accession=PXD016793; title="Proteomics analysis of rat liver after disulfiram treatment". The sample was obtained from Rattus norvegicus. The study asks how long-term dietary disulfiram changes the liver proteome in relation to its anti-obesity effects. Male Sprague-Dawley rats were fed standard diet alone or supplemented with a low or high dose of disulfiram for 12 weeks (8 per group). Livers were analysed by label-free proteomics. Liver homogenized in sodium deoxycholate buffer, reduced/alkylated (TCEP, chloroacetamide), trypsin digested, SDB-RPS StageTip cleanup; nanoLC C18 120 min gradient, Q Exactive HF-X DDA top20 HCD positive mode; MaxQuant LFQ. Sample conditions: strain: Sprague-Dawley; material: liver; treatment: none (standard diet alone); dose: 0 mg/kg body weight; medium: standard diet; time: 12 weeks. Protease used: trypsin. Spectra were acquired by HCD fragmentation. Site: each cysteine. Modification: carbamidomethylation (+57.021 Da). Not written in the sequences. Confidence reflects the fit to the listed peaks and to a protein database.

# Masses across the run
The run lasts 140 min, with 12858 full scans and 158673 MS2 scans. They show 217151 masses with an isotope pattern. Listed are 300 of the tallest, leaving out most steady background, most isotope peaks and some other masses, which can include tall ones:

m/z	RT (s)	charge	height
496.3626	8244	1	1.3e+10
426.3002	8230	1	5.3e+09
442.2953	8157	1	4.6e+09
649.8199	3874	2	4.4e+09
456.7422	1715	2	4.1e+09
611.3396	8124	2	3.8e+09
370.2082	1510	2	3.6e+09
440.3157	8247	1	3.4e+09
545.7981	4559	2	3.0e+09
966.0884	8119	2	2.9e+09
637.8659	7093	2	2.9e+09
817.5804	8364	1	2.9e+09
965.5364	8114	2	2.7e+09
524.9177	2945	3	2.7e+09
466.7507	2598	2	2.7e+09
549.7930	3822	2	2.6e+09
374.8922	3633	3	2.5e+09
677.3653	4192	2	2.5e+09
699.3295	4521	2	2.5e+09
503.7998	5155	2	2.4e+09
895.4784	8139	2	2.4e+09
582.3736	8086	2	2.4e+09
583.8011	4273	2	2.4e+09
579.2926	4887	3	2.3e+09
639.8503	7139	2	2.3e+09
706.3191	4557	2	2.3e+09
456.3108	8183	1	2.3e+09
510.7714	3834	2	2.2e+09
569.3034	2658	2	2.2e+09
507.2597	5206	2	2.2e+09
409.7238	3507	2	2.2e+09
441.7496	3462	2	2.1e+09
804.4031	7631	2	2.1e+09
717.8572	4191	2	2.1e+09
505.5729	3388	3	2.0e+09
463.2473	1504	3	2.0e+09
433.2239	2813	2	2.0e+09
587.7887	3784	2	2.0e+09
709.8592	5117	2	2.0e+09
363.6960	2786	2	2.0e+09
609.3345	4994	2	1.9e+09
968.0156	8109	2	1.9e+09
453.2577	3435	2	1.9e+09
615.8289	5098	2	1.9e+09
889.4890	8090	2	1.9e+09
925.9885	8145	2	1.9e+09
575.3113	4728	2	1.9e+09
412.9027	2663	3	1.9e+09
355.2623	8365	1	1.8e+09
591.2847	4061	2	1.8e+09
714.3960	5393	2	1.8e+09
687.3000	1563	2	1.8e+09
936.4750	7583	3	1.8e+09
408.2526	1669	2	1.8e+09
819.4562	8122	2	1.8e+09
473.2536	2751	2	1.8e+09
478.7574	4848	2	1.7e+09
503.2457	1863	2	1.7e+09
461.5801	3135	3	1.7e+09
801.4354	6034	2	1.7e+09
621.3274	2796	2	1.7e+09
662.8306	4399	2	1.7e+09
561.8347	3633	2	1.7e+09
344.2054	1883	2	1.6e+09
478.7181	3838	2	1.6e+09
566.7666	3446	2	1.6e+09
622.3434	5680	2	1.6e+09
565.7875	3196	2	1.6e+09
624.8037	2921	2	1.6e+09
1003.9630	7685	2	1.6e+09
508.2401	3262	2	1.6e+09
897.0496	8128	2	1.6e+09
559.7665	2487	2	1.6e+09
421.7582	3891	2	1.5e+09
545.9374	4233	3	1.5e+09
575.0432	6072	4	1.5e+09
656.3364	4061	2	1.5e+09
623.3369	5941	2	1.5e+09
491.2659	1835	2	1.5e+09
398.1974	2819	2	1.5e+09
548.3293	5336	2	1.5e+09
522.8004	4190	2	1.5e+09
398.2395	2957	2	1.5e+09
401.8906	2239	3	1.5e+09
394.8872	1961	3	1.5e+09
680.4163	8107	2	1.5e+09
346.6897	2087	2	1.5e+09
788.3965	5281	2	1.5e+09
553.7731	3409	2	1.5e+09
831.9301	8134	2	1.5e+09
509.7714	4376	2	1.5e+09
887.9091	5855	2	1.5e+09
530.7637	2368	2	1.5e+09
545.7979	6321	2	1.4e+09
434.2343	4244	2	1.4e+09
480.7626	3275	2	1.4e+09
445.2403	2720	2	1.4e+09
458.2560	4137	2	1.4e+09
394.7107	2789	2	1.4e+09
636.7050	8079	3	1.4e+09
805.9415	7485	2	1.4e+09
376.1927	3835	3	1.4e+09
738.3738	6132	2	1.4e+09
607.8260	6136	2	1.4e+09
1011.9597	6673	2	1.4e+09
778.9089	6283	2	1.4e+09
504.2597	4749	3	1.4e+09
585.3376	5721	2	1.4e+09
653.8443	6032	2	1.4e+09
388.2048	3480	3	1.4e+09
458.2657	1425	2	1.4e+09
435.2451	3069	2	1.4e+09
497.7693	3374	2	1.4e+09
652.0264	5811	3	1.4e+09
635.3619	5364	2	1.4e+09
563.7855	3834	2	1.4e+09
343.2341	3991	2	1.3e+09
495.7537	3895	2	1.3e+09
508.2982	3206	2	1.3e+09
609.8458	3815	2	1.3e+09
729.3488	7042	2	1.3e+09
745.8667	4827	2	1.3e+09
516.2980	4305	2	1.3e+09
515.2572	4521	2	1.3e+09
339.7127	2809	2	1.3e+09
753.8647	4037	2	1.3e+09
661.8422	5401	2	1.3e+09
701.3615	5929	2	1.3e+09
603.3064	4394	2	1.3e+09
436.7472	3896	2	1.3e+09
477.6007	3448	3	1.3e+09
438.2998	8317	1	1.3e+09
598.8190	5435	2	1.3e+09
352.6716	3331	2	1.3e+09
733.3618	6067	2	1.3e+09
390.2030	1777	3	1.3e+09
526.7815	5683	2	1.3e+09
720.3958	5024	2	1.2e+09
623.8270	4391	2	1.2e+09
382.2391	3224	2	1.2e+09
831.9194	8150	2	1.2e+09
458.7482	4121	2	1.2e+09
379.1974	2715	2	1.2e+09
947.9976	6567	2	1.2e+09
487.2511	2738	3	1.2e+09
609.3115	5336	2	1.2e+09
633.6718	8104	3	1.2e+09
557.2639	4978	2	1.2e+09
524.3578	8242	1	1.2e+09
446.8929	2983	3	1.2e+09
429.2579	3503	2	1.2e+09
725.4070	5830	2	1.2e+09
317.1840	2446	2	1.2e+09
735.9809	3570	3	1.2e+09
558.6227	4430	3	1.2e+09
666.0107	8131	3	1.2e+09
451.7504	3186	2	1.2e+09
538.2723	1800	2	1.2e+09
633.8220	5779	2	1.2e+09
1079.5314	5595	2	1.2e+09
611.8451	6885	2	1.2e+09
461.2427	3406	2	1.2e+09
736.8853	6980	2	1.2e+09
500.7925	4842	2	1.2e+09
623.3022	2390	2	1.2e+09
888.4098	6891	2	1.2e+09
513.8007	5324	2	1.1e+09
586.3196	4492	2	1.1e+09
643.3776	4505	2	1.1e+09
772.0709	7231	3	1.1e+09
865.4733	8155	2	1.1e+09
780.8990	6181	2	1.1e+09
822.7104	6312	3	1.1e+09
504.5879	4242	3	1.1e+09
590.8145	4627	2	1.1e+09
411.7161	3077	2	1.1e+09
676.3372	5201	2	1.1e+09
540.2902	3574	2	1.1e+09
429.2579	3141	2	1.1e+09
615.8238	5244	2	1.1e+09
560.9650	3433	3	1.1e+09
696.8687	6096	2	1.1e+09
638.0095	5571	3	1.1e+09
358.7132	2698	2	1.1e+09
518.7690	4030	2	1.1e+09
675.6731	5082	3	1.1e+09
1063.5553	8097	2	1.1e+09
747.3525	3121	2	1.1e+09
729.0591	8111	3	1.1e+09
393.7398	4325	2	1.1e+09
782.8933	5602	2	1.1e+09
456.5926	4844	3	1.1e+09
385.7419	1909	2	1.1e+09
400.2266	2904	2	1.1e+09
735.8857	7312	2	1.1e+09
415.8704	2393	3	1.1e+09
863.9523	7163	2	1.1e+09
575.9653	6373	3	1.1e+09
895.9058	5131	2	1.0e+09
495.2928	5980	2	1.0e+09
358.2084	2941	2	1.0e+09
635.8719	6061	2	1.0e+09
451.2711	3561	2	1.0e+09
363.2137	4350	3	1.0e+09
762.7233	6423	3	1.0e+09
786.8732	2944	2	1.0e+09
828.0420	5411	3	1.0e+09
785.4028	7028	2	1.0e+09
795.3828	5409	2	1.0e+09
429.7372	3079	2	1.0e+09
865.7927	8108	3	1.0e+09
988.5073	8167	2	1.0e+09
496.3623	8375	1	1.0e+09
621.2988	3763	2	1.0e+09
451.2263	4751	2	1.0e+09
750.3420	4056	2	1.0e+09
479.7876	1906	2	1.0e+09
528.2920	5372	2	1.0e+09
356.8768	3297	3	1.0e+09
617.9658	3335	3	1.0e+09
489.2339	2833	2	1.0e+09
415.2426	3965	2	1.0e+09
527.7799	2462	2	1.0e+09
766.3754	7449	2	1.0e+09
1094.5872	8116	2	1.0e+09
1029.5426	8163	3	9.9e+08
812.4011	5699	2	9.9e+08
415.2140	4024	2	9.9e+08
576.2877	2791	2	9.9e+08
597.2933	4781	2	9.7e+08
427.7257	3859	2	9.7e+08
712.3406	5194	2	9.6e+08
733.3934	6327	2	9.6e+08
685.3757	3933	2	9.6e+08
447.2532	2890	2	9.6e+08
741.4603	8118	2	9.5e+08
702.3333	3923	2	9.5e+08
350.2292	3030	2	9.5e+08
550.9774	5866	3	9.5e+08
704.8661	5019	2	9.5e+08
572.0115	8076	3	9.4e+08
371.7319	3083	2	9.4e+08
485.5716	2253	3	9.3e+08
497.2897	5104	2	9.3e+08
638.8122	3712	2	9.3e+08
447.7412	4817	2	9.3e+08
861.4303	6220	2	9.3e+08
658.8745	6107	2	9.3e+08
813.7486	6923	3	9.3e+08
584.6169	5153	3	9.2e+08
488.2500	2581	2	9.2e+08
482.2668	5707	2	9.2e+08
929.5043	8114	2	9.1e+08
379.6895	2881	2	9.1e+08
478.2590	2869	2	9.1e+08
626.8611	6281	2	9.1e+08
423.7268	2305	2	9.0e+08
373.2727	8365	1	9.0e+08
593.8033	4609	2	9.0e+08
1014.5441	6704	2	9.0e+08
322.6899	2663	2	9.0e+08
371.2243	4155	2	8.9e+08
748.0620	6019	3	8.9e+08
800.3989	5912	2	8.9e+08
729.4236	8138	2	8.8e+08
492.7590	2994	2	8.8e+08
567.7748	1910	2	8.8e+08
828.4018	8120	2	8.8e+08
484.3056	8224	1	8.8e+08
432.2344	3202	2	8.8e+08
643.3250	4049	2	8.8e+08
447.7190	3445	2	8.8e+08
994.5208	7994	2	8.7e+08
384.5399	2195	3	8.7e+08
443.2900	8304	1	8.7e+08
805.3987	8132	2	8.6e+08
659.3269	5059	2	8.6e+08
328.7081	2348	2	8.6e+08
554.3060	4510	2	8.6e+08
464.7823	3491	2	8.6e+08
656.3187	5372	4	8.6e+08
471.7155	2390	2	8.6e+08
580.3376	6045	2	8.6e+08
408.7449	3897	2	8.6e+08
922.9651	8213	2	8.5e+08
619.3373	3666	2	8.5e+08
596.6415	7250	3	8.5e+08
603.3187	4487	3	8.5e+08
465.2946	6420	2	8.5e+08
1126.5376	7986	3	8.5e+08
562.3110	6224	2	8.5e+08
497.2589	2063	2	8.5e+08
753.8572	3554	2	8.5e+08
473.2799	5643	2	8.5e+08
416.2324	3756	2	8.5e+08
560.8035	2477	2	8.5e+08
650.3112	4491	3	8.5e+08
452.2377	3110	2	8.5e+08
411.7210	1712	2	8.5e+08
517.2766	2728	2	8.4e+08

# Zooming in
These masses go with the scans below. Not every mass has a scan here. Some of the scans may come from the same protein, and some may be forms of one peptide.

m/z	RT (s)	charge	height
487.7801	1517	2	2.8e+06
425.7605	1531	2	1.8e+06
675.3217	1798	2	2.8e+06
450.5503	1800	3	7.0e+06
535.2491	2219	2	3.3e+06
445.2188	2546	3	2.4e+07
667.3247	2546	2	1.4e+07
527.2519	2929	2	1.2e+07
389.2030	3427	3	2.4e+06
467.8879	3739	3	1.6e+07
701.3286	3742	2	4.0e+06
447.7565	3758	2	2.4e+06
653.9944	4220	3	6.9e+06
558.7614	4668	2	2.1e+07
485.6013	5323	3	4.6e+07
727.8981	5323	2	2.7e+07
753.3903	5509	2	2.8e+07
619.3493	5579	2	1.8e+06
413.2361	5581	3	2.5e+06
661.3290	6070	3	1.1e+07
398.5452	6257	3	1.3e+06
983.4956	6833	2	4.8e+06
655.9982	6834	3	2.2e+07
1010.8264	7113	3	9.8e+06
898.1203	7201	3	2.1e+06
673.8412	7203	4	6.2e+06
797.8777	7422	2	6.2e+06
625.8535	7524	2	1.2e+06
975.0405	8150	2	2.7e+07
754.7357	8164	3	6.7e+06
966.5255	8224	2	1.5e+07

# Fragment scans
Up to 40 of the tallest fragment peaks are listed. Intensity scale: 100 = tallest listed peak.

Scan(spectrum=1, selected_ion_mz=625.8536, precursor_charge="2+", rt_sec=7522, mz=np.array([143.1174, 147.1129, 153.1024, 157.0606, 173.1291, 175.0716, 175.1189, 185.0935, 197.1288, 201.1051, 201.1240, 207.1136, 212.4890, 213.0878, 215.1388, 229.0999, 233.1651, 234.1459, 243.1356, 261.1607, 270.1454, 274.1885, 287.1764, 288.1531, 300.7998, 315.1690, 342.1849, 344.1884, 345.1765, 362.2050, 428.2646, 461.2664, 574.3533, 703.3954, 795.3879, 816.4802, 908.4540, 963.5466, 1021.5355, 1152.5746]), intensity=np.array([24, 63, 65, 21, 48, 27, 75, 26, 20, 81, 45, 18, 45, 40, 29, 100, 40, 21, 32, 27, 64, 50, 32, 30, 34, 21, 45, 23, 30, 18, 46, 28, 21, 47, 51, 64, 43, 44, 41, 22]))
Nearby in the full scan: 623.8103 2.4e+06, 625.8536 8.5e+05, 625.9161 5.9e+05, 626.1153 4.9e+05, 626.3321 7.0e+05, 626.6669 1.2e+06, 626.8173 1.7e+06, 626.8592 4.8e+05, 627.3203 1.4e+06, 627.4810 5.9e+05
Hits:
1. SSLFLELVQSK, 99%
Source protein: Dimethylaniline monooxygenase [N-oxide-forming] 4 (Fmo4, Q8K4B7)
Peak labels: 147.11 -> y1; 157.06 -> b2-18; 175.07 -> b2; 234.15 -> y2; 270.15 -> b3-18; 288.15 -> b3; 344.19 -> y3-18; 345.18 -> y3-17; 362.21 -> y3; 461.27 -> y4; 574.35 -> y5; 703.40 -> y6; 816.48 -> y7; 963.55 -> y8

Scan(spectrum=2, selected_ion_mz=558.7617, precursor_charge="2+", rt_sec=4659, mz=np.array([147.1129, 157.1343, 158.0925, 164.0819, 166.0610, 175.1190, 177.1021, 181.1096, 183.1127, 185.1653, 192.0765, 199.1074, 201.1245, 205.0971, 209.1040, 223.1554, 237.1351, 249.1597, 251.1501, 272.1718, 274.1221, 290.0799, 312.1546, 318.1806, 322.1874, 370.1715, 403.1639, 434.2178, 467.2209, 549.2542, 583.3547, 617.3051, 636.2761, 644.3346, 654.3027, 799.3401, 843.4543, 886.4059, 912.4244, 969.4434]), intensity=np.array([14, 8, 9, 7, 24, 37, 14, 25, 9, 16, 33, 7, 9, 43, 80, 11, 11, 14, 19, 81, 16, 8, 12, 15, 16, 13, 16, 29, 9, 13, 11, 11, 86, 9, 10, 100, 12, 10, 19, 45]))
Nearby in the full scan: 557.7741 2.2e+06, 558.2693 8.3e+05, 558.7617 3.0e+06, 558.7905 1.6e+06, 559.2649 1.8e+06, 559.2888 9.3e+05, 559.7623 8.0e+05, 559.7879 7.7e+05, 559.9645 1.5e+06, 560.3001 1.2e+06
Hits:
1. FGLYSDQMR, 99%
Source protein: Apolipoprotein A-I (Apoa1, P04639)
Peak labels: 158.09 -> y1-17; 175.12 -> y1; 177.10 -> a2; 205.10 -> b2; 318.18 -> b3; 434.22 -> y3; 636.28 -> y5; 799.34 -> y6; 912.42 -> y7; 969.44 -> y8

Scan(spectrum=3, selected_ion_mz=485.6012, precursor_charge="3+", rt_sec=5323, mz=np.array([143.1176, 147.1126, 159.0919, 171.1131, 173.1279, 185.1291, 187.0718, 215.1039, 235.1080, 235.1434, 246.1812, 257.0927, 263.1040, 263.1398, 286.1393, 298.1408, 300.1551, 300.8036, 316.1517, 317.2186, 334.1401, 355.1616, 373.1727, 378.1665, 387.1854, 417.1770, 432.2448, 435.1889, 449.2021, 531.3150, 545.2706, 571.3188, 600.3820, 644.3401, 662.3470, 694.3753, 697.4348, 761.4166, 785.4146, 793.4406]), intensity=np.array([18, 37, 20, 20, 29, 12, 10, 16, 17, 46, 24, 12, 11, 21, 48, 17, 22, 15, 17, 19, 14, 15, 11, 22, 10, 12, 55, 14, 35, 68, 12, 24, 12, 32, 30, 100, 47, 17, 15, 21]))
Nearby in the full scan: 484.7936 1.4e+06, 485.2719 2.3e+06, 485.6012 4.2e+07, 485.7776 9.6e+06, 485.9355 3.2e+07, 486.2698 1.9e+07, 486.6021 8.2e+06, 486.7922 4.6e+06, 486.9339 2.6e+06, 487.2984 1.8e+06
Hits:
1. VKDFATVYVDAVK, 99%
Source protein: Apolipoprotein A-I (Apoa1, P04639)
Peak labels: 143.12 -> internal AV-28; 147.11 -> y1; 171.11 -> internal AV; 187.07 -> internal DA; 215.10 -> internal VD; 235.11 -> internal DF-28; 235.14 -> internal VY-28; 246.18 -> y2; 263.10 -> internal DF; 263.14 -> internal VY; 286.14 -> internal VDA; 317.22 -> y3; 334.14 -> internal DFA; 378.17 -> internal YVD; 432.24 -> y4; 435.19 -> internal DFAT; 449.20 -> internal YVDA; 531.32 -> y5; 644.34 -> b6-18; 662.35 -> b6; 694.38 -> y6; 761.42 -> b7; 793.44 -> y7

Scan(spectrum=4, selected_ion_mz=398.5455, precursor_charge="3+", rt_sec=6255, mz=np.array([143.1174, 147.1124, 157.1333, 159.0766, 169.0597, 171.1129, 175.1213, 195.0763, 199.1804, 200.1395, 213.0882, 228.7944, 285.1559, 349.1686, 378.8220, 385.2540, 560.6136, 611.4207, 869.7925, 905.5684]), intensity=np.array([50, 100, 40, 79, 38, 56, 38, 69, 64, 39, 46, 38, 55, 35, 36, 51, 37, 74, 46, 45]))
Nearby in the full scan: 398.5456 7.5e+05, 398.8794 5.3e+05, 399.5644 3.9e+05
Hits: no peptide assigned

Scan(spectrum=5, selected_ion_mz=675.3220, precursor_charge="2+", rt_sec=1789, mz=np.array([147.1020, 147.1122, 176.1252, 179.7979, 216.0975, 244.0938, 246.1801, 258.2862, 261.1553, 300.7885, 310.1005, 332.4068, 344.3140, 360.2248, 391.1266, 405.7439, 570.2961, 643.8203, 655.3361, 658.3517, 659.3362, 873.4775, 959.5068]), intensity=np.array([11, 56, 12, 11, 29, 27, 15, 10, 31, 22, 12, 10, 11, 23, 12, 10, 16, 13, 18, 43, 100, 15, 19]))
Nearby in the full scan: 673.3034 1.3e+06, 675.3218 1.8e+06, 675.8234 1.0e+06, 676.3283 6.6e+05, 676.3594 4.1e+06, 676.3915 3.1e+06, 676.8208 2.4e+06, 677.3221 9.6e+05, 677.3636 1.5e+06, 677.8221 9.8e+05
Hits:
1. NEM[Oxidation]NKDLENVK, 99%
Source protein: Apolipoprotein A-I (Apoa1, P04639)
Peak labels: 147.11 -> y1; 216.10 -> a2; 244.09 -> b2; 246.18 -> y2; 360.22 -> y3; 391.13 -> b3; 959.51 -> y8

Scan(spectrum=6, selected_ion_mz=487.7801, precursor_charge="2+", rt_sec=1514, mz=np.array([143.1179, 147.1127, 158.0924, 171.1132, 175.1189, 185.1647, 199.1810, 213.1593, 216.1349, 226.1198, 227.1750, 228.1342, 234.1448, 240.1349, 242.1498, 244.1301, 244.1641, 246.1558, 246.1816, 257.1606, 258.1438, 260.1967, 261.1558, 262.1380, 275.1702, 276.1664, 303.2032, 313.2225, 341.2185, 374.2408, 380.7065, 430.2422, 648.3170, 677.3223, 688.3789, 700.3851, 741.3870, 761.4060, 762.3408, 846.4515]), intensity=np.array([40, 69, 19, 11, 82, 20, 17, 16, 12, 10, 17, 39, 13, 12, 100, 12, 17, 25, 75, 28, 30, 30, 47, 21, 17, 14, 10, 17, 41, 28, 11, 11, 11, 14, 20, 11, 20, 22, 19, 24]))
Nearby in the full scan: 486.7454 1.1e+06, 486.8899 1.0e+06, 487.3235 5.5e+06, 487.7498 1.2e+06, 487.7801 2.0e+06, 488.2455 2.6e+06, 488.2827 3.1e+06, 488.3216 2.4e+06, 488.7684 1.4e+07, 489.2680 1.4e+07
Hits:
1. KTEEIVQK, 99%
Source protein: Peroxisomal carnitine O-octanoyltransferase (Crot, P11466)
Peak labels: 147.11 -> y1; 244.16 -> y4^2; 257.16 -> y2-18; 258.14 -> y2-17; 275.17 -> y2; 374.24 -> y3; 700.39 -> b6; 846.45 -> y7

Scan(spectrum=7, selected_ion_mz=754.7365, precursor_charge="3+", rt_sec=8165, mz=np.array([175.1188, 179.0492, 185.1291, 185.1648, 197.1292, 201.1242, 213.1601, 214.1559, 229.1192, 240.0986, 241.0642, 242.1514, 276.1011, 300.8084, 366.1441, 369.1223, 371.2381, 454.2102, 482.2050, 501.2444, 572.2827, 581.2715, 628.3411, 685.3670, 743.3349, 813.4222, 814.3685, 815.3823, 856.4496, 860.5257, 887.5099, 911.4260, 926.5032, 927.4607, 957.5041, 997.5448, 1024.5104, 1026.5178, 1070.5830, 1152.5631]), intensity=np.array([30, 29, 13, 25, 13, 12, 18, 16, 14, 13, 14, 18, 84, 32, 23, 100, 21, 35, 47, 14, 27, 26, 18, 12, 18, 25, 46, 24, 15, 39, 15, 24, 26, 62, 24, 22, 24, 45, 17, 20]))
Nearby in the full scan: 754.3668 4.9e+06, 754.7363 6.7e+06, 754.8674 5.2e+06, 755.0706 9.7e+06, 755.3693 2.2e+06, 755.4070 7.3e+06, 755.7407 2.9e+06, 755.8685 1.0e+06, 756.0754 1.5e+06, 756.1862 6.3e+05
Hits:
1. EALHPDTFIQLALQLAYYR, 99%
Source protein: Peroxisomal carnitine O-octanoyltransferase (Crot, P11466)
Peak labels: 175.12 -> y1; 501.24 -> y3; 572.28 -> y4; 685.37 -> y5; 813.42 -> y6; 911.43 -> b8; 926.50 -> y7; 997.54 -> y8; 1024.51 -> b9; 1152.56 -> b10

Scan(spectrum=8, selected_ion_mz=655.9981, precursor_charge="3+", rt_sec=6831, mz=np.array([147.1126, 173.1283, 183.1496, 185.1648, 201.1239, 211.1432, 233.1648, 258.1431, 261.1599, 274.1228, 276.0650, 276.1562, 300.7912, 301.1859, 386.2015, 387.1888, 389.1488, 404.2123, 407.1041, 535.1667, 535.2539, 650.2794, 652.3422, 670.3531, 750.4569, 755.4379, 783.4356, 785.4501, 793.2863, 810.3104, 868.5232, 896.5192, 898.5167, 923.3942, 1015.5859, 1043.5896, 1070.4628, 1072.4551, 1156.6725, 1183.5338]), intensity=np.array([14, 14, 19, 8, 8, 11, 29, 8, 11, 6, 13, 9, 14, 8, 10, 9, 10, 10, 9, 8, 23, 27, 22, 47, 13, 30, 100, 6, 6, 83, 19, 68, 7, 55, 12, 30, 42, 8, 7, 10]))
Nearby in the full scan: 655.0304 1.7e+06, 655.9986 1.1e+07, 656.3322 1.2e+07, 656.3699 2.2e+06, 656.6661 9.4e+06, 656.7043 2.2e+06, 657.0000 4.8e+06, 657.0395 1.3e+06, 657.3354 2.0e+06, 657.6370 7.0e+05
Hits:
1. IRPESSILFLCDMQEK, 99%
Source protein: Isochorismatase domain containing 2A (Isoc2a, A0A8I6GL72)
Peak labels: 147.11 -> y1; 173.13 -> internal SI-28; 201.12 -> internal SI; 233.16 -> internal LF-28; 258.14 -> y2-18; 261.16 -> internal LF; 274.12 -> internal LC; 276.07 -> internal CD; 276.16 -> y2; 386.20 -> y3-18; 387.19 -> y3-17; 389.15 -> internal LCD; 404.21 -> y3; 407.10 -> internal CDM; 535.17 -> internal CDMQ; 535.25 -> y4; 650.28 -> y5; 652.34 -> b6-18; 670.35 -> b6; 755.44 -> a7; 783.44 -> b7; 793.29 -> y6-17; 810.31 -> y6; 868.52 -> a8; 896.52 -> b8; 923.39 -> y7; 1015.59 -> a9; 1043.59 -> b9; 1070.46 -> y8; 1156.67 -> b10

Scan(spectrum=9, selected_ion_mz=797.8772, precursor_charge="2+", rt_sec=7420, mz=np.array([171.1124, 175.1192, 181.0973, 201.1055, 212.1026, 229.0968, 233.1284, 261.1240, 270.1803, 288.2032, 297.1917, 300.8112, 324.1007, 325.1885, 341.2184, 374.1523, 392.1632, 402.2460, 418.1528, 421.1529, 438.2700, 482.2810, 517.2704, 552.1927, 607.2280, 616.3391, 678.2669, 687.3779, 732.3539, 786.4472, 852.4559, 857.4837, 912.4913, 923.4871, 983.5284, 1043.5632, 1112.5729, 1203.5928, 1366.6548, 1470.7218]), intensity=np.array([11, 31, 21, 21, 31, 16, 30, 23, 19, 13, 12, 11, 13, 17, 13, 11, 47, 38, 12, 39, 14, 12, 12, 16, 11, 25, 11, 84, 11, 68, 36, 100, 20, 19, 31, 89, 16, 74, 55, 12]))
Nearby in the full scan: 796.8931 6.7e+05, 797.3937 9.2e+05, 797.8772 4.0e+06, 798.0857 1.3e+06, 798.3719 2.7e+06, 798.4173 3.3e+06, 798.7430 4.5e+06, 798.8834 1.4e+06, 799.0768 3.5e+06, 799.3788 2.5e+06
Hits:
1. MPYCWAVAVDNLR, 99%
Source protein: NAD kinase 2, mitochondrial (Nadk2, A0A096MKG5)
Peak labels: 171.11 -> internal AV; 175.12 -> y1; 201.11 -> a2; 233.13 -> internal PY-28; 261.12 -> internal PY; 270.18 -> internal VAV; 288.20 -> y2; 324.10 -> internal YC; 341.22 -> internal AVAV; 374.15 -> b3-18; 392.16 -> b3; 402.25 -> y3; 418.15 -> internal CWA; 421.15 -> internal PYC; 517.27 -> y4; 552.19 -> b4; 616.34 -> y5; 678.27 -> internal PYCWA; 687.38 -> y6; 732.35 -> y12^2; 786.45 -> y7; 857.48 -> y8; 1043.56 -> y9; 1203.59 -> y10; 1366.65 -> y11

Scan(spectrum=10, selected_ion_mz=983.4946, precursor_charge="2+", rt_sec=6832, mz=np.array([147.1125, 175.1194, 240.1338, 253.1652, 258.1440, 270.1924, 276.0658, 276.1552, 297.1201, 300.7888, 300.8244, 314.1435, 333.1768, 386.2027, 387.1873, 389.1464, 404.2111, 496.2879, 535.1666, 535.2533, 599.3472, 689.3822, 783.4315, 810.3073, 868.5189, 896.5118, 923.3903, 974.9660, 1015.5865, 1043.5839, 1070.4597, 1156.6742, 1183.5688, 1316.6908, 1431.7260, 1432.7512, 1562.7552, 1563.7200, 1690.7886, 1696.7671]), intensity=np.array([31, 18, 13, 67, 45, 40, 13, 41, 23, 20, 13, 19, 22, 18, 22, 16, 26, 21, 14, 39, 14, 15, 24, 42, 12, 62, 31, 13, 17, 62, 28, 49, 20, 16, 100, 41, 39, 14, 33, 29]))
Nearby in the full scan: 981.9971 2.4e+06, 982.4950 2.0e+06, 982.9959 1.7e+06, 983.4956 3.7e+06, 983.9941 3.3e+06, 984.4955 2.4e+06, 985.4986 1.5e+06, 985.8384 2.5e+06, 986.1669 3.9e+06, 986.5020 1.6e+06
The same neutral mass as scan 8, at another charge and at about the same time. Recurring here: that scan's b10, y1, y2, y3, y4, y6, y7 and y8.
Hits:
1. IRPESSILFLCDMQEK, 99%
Source protein: Isochorismatase domain containing 2A (Isoc2a, A0A8I6GL72)
Peak labels: 147.11 -> y1; 253.17 -> b2-17; 258.14 -> y2-18; 270.19 -> b2; 276.07 -> internal CD; 276.16 -> y2; 386.20 -> y3-18; 387.19 -> y3-17; 389.15 -> internal LCD; 404.21 -> y3; 496.29 -> b4; 535.25 -> y4; 783.43 -> b7; 810.31 -> y6; 868.52 -> a8; 896.51 -> b8; 923.39 -> y7; 974.97 -> precursor-17^2; 1015.59 -> a9; 1043.58 -> b9; 1070.46 -> y8; 1156.67 -> b10; 1316.69 -> b11; 1431.73 -> b12; 1562.76 -> b13; 1696.77 -> y14

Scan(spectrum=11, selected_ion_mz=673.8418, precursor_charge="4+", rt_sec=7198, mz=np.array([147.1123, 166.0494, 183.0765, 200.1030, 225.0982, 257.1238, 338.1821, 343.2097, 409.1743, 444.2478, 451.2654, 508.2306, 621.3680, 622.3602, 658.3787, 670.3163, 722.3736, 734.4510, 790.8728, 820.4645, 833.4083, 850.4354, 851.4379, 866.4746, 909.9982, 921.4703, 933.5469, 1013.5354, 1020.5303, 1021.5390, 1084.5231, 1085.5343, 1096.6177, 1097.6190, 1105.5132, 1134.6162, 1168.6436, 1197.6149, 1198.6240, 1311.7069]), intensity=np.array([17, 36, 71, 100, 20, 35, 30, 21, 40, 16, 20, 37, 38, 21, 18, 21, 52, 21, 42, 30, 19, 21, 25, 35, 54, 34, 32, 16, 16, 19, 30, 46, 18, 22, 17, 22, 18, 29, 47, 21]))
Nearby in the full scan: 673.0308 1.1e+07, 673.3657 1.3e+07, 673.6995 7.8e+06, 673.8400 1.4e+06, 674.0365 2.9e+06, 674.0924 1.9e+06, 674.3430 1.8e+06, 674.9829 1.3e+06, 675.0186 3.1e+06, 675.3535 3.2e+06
Hits:
1. IPSQLNVNFVGPSPHFEHYWPAR, 90%
Source protein: Peroxisomal carnitine O-octanoyltransferase (Crot, P11466)
Peak labels: 343.21 -> y3; 670.32 -> y10^2; 790.87 -> y13^2; 866.47 -> b8; 1013.54 -> b9; 1105.51 -> y8
Probable co-eluting peptide: AQGLISHIIYAQTLVM[Oxidation]DK/3 at m/z 673.04, with 147.11 -> y1; 200.10 -> b2; 257.12 -> b3; 409.17 -> y3; 722.37 -> y6; 820.46 -> b8; 850.44 -> y7; 921.47 -> y8; 933.55 -> b9; 1096.62 -> b10; 1197.61 -> y10

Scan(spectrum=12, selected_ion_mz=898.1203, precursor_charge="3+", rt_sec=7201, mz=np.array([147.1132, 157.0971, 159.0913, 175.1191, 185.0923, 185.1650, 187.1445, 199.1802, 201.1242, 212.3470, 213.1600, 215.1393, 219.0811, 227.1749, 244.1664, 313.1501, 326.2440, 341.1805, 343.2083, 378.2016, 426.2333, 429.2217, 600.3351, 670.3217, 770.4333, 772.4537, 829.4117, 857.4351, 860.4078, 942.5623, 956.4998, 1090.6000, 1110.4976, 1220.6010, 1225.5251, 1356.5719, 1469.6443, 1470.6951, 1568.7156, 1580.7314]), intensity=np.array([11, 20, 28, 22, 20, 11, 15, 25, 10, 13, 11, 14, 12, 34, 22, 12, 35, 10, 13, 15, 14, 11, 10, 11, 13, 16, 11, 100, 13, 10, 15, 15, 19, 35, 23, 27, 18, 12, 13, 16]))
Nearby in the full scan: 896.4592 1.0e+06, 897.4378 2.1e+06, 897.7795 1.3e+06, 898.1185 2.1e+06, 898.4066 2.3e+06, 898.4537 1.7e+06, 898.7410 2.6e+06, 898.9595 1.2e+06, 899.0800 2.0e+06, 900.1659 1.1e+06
Hits:
1. IPSQLNVNFVGPSPHFEHYWPAR, 90%
Source protein: Peroxisomal carnitine O-octanoyltransferase (Crot, P11466)
Peak labels: 159.09 -> W immonium; 175.12 -> y1; 343.21 -> y3; 426.23 -> b4; 670.32 -> y10^2; 829.41 -> y6; 1580.73 -> y13
Probable co-eluting peptide: IIVIMDSYDNDLVER/2 at m/z 897.95, with 227.17 -> b2; 326.24 -> b3; 860.41 -> y7; 1225.53 -> y10; 1356.57 -> y11; 1568.72 -> y13

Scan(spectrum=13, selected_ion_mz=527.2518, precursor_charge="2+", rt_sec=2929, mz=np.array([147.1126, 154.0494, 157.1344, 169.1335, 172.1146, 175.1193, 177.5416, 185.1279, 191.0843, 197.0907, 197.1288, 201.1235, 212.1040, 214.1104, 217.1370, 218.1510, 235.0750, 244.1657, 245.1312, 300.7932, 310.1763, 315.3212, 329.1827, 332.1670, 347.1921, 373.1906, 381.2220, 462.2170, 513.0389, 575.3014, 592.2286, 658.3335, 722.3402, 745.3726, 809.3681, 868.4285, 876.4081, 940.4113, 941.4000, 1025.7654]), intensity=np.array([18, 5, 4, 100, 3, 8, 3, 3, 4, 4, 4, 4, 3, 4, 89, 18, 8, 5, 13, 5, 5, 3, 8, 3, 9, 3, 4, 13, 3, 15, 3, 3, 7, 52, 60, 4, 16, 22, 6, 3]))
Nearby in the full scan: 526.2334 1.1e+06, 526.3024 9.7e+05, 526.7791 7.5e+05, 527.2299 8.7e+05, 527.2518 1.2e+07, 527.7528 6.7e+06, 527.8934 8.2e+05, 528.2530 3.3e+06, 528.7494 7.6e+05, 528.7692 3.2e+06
Hits:
1. IMSM[Oxidation]IDEAK, 99%
Source protein: Apolipoprotein A-I (Apoa1, P04639)
Peak labels: 147.11 -> y1; 201.12 -> y2-17; 217.14 -> a2; 218.15 -> y2; 235.08 -> internal SM[Oxidation]; 245.13 -> b2; 329.18 -> y3-18; 332.17 -> b3; 347.19 -> y3; 462.22 -> y4; 575.30 -> y5; 722.34 -> y6; 745.37 -> y7-64; 809.37 -> y7; 876.41 -> y8-64; 940.41 -> y8

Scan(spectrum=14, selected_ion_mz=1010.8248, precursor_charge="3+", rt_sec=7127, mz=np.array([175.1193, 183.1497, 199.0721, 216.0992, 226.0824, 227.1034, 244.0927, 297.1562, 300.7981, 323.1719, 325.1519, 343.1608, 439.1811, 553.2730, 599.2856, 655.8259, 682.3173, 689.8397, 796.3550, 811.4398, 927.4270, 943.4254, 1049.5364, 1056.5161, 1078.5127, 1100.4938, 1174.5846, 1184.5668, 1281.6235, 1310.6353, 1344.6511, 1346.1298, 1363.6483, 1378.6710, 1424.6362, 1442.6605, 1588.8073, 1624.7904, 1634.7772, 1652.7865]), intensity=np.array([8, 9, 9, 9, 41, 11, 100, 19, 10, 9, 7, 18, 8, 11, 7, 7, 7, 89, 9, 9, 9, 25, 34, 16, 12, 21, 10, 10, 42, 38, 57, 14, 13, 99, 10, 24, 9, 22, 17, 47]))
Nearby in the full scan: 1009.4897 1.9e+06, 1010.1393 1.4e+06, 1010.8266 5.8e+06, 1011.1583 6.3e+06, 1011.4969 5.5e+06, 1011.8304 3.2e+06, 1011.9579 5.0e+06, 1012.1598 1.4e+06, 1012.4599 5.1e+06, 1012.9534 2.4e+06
Hits:
1. ENVPEDSRPPTGYPLPPQIFNESQYR, 99%
Source protein: SH3 domain-binding glutamic acid-rich-like protein 1 (Sh3bgrl, A0A8I6GHH3)
Peak labels: 175.12 -> y1; 216.10 -> a2; 226.08 -> b2-18; 227.10 -> internal PE; 244.09 -> b2; 323.17 -> internal PPQ; 325.15 -> b3-18; 343.16 -> b3; 553.27 -> y4; 682.32 -> y5; 689.84 -> y11^2; 796.36 -> y6; 927.43 -> b8; 943.43 -> y7; 1056.52 -> y8; 1184.57 -> y9; 1281.62 -> y10; 1344.65 -> y23^2; 1378.67 -> y11; 1424.64 -> b13-18; 1442.66 -> b13; 1588.81 -> y13; 1624.79 -> a15; 1634.78 -> b15-18; 1652.79 -> b15

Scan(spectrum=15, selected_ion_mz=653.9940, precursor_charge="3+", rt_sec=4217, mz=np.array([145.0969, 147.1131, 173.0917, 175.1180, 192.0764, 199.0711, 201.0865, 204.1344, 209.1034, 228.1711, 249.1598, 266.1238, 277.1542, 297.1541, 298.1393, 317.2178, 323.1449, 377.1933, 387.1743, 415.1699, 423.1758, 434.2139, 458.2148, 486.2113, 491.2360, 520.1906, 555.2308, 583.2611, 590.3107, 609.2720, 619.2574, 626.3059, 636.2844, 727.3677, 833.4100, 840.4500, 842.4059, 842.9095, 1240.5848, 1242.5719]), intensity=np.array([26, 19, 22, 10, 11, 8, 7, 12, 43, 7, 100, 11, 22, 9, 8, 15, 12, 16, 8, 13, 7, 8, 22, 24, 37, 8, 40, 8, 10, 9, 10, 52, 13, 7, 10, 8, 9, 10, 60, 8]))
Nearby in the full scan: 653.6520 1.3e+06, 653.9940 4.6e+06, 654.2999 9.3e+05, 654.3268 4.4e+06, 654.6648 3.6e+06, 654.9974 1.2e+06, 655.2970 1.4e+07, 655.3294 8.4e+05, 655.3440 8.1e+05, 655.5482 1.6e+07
Hits:
1. YLESVKPFANEDEYKK, 60%
2. other, 40%
Source protein: Peroxisomal carnitine O-octanoyltransferase (Crot, P11466), if the peptide is right
Peak labels: 147.11 -> y1; 249.16 -> a2; 277.15 -> b2; 833.41 -> y14-18^2; 842.41 -> y14^2; 842.91 -> y14^2 isotope; 1240.58 -> y10

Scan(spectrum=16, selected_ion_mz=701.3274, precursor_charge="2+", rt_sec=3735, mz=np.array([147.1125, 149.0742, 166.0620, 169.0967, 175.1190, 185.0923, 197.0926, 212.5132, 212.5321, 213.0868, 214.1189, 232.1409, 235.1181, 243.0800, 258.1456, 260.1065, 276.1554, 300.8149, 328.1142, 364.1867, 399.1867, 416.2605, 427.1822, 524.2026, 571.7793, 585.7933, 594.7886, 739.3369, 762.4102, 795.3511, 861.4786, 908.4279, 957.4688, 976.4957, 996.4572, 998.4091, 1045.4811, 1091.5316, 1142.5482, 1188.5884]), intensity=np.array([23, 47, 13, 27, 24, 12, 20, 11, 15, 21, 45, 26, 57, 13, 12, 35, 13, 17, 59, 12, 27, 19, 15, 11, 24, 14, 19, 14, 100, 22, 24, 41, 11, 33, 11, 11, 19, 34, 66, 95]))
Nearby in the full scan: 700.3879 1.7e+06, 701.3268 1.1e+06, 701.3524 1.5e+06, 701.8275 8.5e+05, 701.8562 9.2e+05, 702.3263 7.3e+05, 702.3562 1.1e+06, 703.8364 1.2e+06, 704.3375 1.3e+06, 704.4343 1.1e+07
Hits:
1. MQPHLDEFQEK, 99%
Source protein: Apolipoprotein A-I (Apoa1, P04639)
Peak labels: 147.11 -> y1; 243.08 -> b2-17; 258.15 -> y2-18; 260.11 -> b2; 276.16 -> y2; 571.78 -> y9^2; 739.34 -> internal PHLDEF; 795.35 -> y6; 908.43 -> y7; 1142.55 -> y9

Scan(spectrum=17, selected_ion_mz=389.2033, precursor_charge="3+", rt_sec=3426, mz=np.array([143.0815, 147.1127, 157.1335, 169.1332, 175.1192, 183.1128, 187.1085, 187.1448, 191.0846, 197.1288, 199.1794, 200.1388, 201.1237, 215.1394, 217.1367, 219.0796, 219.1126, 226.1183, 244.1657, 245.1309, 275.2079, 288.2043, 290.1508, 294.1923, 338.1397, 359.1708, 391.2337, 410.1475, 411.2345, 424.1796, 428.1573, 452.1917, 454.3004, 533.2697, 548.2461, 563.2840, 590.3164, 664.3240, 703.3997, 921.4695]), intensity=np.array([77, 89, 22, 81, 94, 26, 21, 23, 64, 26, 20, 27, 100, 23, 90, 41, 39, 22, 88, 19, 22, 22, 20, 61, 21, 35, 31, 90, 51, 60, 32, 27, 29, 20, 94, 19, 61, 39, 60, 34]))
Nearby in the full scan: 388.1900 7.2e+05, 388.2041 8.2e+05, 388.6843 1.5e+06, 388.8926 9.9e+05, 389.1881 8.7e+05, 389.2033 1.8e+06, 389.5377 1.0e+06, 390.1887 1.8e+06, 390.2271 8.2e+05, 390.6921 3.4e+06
Against scan 13, the neutral mass is about 112.10 Da heavier. Recurring here: scan 13's b2 and y1. Shifted by that mass: that scan's y7 to 921.47 (y8 here).
Hits:
1. IMSMIDEAKK, 99%
Source protein: Apolipoprotein A-I (Apoa1, P04639)
Peak labels: 147.11 -> y1; 217.14 -> a2; 245.13 -> b2; 275.21 -> y2; 590.32 -> y5; 703.40 -> y6; 921.47 -> y8

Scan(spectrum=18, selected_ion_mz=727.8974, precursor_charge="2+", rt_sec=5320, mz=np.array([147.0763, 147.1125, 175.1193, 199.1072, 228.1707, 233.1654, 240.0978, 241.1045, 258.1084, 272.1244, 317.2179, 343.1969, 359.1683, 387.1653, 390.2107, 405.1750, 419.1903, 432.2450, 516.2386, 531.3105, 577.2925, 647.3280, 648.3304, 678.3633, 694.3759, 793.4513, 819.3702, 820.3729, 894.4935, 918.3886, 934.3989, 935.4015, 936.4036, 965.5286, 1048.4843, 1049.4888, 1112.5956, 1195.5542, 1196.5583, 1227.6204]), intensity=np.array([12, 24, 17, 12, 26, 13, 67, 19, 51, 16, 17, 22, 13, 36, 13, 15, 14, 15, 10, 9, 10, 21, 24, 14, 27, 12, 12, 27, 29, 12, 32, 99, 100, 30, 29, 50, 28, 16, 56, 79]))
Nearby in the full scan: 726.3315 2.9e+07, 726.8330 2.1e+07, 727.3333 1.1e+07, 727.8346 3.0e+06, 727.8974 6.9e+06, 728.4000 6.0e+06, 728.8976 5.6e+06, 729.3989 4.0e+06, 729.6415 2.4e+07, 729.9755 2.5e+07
Same neutral mass as scan 3, at another charge and at about the same time. Recurring here: scan 3's y1, y3, y4, y5, y6 and y7.
Hits:
1. VKDFATVYVDAVK, 99%
Source protein: Apolipoprotein A-I (Apoa1, P04639)
Peak labels: 147.11 -> y1; 228.17 -> b2; 317.22 -> y3; 343.20 -> b3; 432.25 -> y4; 531.31 -> y5; 678.36 -> y12^2; 694.38 -> y6; 793.45 -> y7; 894.49 -> y8; 965.53 -> y9; 1112.60 -> y10; 1227.62 -> y11
Probable co-eluting peptide: EQFLDGDAWTNR/2 at m/z 726.33, with 175.12 -> y1; 258.11 -> b2; 390.21 -> y3; 405.18 -> b3; 647.33 -> y5; 819.37 -> y7; 934.40 -> y8

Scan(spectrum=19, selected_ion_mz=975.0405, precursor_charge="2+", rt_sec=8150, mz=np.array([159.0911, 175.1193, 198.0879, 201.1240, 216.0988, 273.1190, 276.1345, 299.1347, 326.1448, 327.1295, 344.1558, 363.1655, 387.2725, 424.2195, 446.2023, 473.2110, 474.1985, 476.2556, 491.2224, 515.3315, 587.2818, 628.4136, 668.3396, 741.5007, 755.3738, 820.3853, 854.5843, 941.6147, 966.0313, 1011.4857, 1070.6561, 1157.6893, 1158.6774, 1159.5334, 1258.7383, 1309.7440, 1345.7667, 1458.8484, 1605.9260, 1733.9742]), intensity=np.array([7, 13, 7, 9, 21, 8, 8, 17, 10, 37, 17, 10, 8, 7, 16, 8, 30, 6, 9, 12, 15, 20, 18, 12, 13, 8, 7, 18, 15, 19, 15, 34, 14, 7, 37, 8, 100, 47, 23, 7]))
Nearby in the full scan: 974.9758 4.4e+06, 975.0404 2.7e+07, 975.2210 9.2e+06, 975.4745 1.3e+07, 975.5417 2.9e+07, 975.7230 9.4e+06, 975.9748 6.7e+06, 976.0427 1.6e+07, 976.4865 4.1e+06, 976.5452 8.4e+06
Hits:
1. QSGAFLSTSESLILQLVR, 99%
Source protein: Isochorismatase domain containing 2A (Isoc2a, A0A8I6GL72)
Peak labels: 175.12 -> y1; 198.09 -> b2-18; 201.12 -> internal LS; 216.10 -> b2; 273.12 -> b3; 276.13 -> internal GAF; 326.14 -> b4-18; 327.13 -> b4-17; 344.16 -> b4; 363.17 -> internal SGAF; 387.27 -> y3; 473.21 -> b5-18; 474.20 -> b5-17; 491.22 -> b5; 515.33 -> y4; 587.28 -> b6-17; 628.41 -> y5; 741.50 -> y6; 854.58 -> y7; 941.61 -> y8; 966.03 -> precursor-18^2; 1070.66 -> y9; 1157.69 -> y10; 1258.74 -> y11; 1345.77 -> y12; 1458.85 -> y13; 1605.93 -> y14; 1733.97 -> y16

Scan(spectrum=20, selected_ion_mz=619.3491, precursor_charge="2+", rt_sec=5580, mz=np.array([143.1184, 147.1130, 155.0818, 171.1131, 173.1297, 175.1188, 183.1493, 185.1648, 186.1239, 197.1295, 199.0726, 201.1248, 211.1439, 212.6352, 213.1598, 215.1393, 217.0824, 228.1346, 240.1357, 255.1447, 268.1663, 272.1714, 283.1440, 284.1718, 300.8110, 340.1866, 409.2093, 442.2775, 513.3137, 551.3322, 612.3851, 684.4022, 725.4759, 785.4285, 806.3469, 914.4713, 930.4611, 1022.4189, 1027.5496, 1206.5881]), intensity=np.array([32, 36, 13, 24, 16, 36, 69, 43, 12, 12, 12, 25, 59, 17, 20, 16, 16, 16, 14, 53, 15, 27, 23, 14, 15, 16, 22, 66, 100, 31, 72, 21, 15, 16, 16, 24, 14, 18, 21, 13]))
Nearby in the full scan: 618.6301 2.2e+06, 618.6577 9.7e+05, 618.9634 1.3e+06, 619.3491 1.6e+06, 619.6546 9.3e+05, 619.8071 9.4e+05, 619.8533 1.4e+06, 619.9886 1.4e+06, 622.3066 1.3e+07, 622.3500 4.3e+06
Hits:
1. LPLESFPGIHK, 99%
Source protein: Dimethylaniline monooxygenase [N-oxide-forming] 4 (Fmo4, Q8K4B7)
Peak labels: 147.11 -> y1; 183.15 -> a2; 211.14 -> b2; 268.17 -> internal PGI; 284.17 -> y2; 340.19 -> internal PLE; 551.33 -> y5; 785.43 -> y7; 914.47 -> y8; 1027.55 -> y9

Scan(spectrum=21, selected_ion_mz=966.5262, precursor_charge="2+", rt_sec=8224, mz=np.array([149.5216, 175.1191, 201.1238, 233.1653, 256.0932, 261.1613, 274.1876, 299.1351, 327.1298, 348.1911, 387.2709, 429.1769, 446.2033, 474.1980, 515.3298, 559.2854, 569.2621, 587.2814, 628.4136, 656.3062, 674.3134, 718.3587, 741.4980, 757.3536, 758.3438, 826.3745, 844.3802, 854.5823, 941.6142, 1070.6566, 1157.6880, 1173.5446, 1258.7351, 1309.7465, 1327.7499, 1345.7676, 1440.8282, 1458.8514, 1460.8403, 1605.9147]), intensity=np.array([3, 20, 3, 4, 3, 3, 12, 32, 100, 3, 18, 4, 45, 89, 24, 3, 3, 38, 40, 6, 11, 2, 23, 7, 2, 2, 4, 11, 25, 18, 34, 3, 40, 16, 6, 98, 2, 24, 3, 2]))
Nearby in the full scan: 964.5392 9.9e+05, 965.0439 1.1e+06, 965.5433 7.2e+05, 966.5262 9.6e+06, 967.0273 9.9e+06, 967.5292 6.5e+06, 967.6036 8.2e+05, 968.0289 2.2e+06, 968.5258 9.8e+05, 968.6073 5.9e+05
Compared with scan 19, this peptide measures about 17.03 Da lighter. Recurring here: scan 19's y7, y8, y9, y10, y11, y12, y13 and y14. Moved by the same mass: that scan's b3 to 256.09, b4 to 327.13, b5 to 474.20.
Hits:
1. [Gln->pyro-Glu]-QSGAFLSTSESLILQLVR, 99%
Source protein: Isochorismatase domain containing 2A (Isoc2a, A0A8I6GL72)
Peak labels: 175.12 -> y1; 201.12 -> internal LS; 233.17 -> internal FL-28; 256.09 -> b3; 261.16 -> internal FL; 274.19 -> y2; 299.14 -> a4; 327.13 -> b4; 348.19 -> internal FLS; 387.27 -> y3; 446.20 -> a5; 474.20 -> b5; 515.33 -> y4; 559.29 -> a6; 587.28 -> b6; 628.41 -> y5; 656.31 -> b7-18; 674.31 -> b7; 741.50 -> y6; 757.35 -> b8-18; 844.38 -> b9-18; 854.58 -> y7; 941.61 -> y8; 1070.66 -> y9; 1157.69 -> y10; 1173.54 -> b12-18; 1258.74 -> y11; 1327.75 -> y12-18; 1345.77 -> y12; 1440.83 -> y13-18; 1458.85 -> y13; 1605.91 -> y14

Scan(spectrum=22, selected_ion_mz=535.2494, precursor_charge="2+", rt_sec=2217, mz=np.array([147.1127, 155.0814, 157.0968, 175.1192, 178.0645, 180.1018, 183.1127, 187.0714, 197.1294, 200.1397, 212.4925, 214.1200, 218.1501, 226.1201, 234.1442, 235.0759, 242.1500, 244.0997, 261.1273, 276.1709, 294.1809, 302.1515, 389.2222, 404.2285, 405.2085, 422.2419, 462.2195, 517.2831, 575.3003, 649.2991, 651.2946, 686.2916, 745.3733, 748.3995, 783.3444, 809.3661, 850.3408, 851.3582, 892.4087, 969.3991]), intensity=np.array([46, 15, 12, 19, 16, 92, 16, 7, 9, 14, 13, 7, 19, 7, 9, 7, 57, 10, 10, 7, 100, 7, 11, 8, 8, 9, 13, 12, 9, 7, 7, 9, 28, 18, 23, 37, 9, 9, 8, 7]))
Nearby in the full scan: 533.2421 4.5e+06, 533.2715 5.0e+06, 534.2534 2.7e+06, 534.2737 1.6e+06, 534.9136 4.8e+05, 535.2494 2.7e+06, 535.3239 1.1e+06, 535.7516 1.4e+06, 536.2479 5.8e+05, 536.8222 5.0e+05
Against scan 13, the neutral mass is about 16.00 Da heavier. Shared peaks include that scan's y1, y2, y4, y5 and y7. Moved by the same mass: that scan's b2 to 261.13.
Hits:
1. IM[Oxidation]SM[Oxidation]IDEAK, 99%
Source protein: Apolipoprotein A-I (Apoa1, P04639)
Peak labels: 147.11 -> y1; 197.13 -> b2-64; 200.14 -> y2-18; 218.15 -> y2; 261.13 -> b2; 462.22 -> y4; 575.30 -> y5; 745.37 -> y7-64; 809.37 -> y7; 892.41 -> y8-64

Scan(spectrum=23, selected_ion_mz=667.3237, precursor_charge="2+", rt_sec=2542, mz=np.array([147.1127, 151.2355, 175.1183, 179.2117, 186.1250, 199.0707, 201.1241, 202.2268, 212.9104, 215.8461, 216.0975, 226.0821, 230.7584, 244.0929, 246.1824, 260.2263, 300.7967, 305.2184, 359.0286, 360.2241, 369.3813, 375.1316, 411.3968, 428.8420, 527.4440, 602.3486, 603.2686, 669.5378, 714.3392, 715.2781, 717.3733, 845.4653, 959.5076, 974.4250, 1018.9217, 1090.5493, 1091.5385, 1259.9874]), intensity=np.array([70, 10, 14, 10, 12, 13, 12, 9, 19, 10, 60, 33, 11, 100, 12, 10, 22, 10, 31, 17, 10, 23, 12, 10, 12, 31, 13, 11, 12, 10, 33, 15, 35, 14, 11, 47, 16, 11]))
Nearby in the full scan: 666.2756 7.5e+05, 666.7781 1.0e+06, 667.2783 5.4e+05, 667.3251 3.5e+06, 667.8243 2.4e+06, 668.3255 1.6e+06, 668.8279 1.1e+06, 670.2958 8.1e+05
Against scan 5, the neutral mass is about 16.00 Da lighter. Shared peaks include that scan's b2, y1, y2, y3 and y8. Shifted by that mass: scan 5's b3 to 375.13.
Hits:
1. NEMNKDLENVK, 99%
Source protein: Apolipoprotein A-I (Apoa1, P04639)
Peak labels: 147.11 -> y1; 216.10 -> a2; 226.08 -> b2-18; 244.09 -> b2; 246.18 -> y2; 360.22 -> y3; 375.13 -> b3; 602.35 -> y5; 715.28 -> b6-17; 717.37 -> y6; 845.47 -> y7; 959.51 -> y8; 974.43 -> b8; 1090.55 -> y9

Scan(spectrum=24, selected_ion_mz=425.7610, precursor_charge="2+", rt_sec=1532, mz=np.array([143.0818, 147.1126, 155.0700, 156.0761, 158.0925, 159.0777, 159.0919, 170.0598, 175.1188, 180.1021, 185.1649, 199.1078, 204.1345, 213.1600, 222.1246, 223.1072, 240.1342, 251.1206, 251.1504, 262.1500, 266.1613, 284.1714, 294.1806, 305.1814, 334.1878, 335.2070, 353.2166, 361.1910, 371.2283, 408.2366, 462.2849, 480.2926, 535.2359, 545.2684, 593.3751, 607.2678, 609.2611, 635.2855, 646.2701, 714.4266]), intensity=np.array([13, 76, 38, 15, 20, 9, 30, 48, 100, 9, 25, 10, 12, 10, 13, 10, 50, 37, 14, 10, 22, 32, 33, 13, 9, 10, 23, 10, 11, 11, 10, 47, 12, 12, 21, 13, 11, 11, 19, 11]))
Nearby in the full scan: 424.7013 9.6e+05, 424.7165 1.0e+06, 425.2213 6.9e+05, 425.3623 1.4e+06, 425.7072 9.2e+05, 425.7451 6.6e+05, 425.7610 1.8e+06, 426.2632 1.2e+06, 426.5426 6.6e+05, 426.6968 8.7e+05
Hits:
1. EKLPVHK, 80%
2. EKIPVHK, 15%
These differ only by I and L, which have the same mass.
Source protein: Peroxisomal carnitine O-octanoyltransferase (Crot, P11466) (or a close relative)
Peak labels (best match): 147.11 -> y1; 240.13 -> b2-18; 266.16 -> y2-18; 284.17 -> y2; 334.19 -> internal PVH; 353.22 -> b3-18; 371.23 -> b3; 462.28 -> y4-18; 480.29 -> y4; 593.38 -> y5

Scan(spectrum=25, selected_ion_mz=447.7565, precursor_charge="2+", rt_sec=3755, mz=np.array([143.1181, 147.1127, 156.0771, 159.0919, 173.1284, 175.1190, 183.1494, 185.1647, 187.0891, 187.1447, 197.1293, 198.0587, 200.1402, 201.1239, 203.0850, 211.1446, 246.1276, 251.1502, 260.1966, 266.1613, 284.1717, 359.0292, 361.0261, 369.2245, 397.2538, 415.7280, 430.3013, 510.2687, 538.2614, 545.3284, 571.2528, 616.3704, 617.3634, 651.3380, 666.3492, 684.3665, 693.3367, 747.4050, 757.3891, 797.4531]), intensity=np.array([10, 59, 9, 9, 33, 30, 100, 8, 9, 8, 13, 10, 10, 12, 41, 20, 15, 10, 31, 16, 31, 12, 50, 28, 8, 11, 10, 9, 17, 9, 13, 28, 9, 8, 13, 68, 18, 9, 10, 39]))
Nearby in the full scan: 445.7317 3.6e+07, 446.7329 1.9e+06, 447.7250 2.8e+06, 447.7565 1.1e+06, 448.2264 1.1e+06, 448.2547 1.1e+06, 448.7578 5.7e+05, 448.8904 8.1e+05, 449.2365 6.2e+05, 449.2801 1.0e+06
Hits:
1. PLGTELHK, 98%
Source protein: Apolipoprotein A-I (Apoa1, P04639)
Peak labels: 147.11 -> y1; 183.15 -> a2; 211.14 -> b2; 266.16 -> y2-18; 284.17 -> y2; 397.25 -> y3; 666.35 -> y6-18; 684.37 -> y6; 797.45 -> y7

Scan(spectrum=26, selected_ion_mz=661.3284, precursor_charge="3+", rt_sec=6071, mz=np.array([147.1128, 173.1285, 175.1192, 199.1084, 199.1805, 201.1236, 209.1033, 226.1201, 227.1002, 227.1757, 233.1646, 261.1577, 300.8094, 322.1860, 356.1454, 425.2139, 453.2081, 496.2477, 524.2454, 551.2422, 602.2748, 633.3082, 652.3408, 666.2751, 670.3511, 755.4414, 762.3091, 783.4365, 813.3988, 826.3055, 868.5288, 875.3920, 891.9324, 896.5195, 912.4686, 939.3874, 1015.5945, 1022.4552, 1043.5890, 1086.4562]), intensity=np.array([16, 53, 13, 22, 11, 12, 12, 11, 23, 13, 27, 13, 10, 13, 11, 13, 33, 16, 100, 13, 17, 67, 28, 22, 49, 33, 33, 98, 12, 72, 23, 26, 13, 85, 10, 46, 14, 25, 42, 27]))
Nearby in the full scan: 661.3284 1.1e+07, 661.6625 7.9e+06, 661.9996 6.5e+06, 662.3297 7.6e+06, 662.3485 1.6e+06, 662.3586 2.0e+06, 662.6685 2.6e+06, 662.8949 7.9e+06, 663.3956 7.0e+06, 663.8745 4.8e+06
Compared with scan 10, this peptide measures about 15.99 Da heavier. Shared peaks include scan 10's b7, b8, b9 and y1. Shifted by that mass: scan 10's y6 to 826.31, y7 to 939.39, y8 to 1086.46.
Hits:
1. IRPESSILFLCDM[Oxidation]QEK, 99%
Source protein: Isochorismatase domain containing 2A (Isoc2a, A0A8I6GL72)
Peak labels: 147.11 -> y1; 173.13 -> internal SI-28; 175.12 -> b3-18^2; 199.11 -> internal PE-28; 199.18 -> internal IL-28; 201.12 -> internal SI; 227.10 -> internal PE; 227.18 -> internal IL; 233.16 -> internal LF-28; 261.16 -> internal LF; 602.27 -> y5-64; 652.34 -> b6-18; 666.28 -> y5; 670.35 -> b6; 755.44 -> a7; 762.31 -> y6-64; 783.44 -> b7; 826.31 -> y6; 868.53 -> a8; 875.39 -> y7-64; 896.52 -> b8; 939.39 -> y7; 1015.59 -> a9; 1022.46 -> y8-64; 1043.59 -> b9; 1086.46 -> y8

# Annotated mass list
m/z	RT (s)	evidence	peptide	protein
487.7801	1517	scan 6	KTEEIVQK	Crot
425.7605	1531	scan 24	EKLPVHK (I or L uncertain)	Crot (or a close relative)
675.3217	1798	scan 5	NEM[Oxidation]NKDLENVK	Apoa1
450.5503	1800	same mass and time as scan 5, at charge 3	NEM[Oxidation]NKDLENVK	Apoa1
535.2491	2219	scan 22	IM[Oxidation]SM[Oxidation]IDEAK	Apoa1
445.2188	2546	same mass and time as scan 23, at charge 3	NEMNKDLENVK	Apoa1
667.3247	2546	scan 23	NEMNKDLENVK	Apoa1
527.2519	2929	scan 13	IMSM[Oxidation]IDEAK	Apoa1
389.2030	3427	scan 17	IMSMIDEAKK	Apoa1
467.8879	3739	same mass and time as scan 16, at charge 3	MQPHLDEFQEK	Apoa1
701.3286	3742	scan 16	MQPHLDEFQEK	Apoa1
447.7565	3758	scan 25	PLGTELHK	Apoa1
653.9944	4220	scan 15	YLESVKPFANEDEYKK (uncertain)	Crot, if the peptide is right
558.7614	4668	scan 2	FGLYSDQMR	Apoa1
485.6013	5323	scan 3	VKDFATVYVDAVK	Apoa1
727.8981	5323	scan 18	VKDFATVYVDAVK	Apoa1
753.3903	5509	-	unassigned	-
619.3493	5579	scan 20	LPLESFPGIHK	Fmo4
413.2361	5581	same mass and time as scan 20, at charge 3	LPLESFPGIHK	Fmo4
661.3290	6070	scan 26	IRPESSILFLCDM[Oxidation]QEK	Isoc2a
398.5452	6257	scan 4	unassigned	-
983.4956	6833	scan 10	IRPESSILFLCDMQEK	Isoc2a
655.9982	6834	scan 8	IRPESSILFLCDMQEK	Isoc2a
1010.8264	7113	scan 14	ENVPEDSRPPTGYPLPPQIFNESQYR	Sh3bgrl
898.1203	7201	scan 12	IPSQLNVNFVGPSPHFEHYWPAR	Crot
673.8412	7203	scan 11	IPSQLNVNFVGPSPHFEHYWPAR	Crot
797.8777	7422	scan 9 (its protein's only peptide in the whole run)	MPYCWAVAVDNLR	Nadk2 (rests on one peptide)
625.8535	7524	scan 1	SSLFLELVQSK	Fmo4
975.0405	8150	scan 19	QSGAFLSTSESLILQLVR	Isoc2a
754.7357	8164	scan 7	EALHPDTFIQLALQLAYYR	Crot
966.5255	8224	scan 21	[Gln->pyro-Glu]-QSGAFLSTSESLILQLVR	Isoc2a

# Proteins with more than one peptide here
- Scans 1 and 20: 2 peptides of Dimethylaniline monooxygenase [N-oxide-forming] 4 (Fmo4, Q8K4B7). These scans cover residues 155-165 and 532-542 of its 560 residues.
- Scans 2, 3, 5, 13, 16, 17, 18, 22, 23 and 25: 7 peptides of Apolipoprotein A-I (Apoa1, P04639). These scans cover residues 34-46, 107-117, 120-130, 144-151, 182-190 and 246-255 of its 259 residues.
- Scans 6, 7, 11, 12 and 24: 4 peptides of Peroxisomal carnitine O-octanoyltransferase (Crot, P11466). These scans cover residues 50-57, 95-117, 142-148 and 412-430 of its 612 residues. 1 of the peptides could also come from a close relative. Scan 15 may belong here too.
- Scans 8, 10, 19, 21 and 26: 2 peptides of Isochorismatase domain containing 2A (Isoc2a, A0A8I6GL72). These scans cover residues 11-26 and 153-170 of its 214 residues.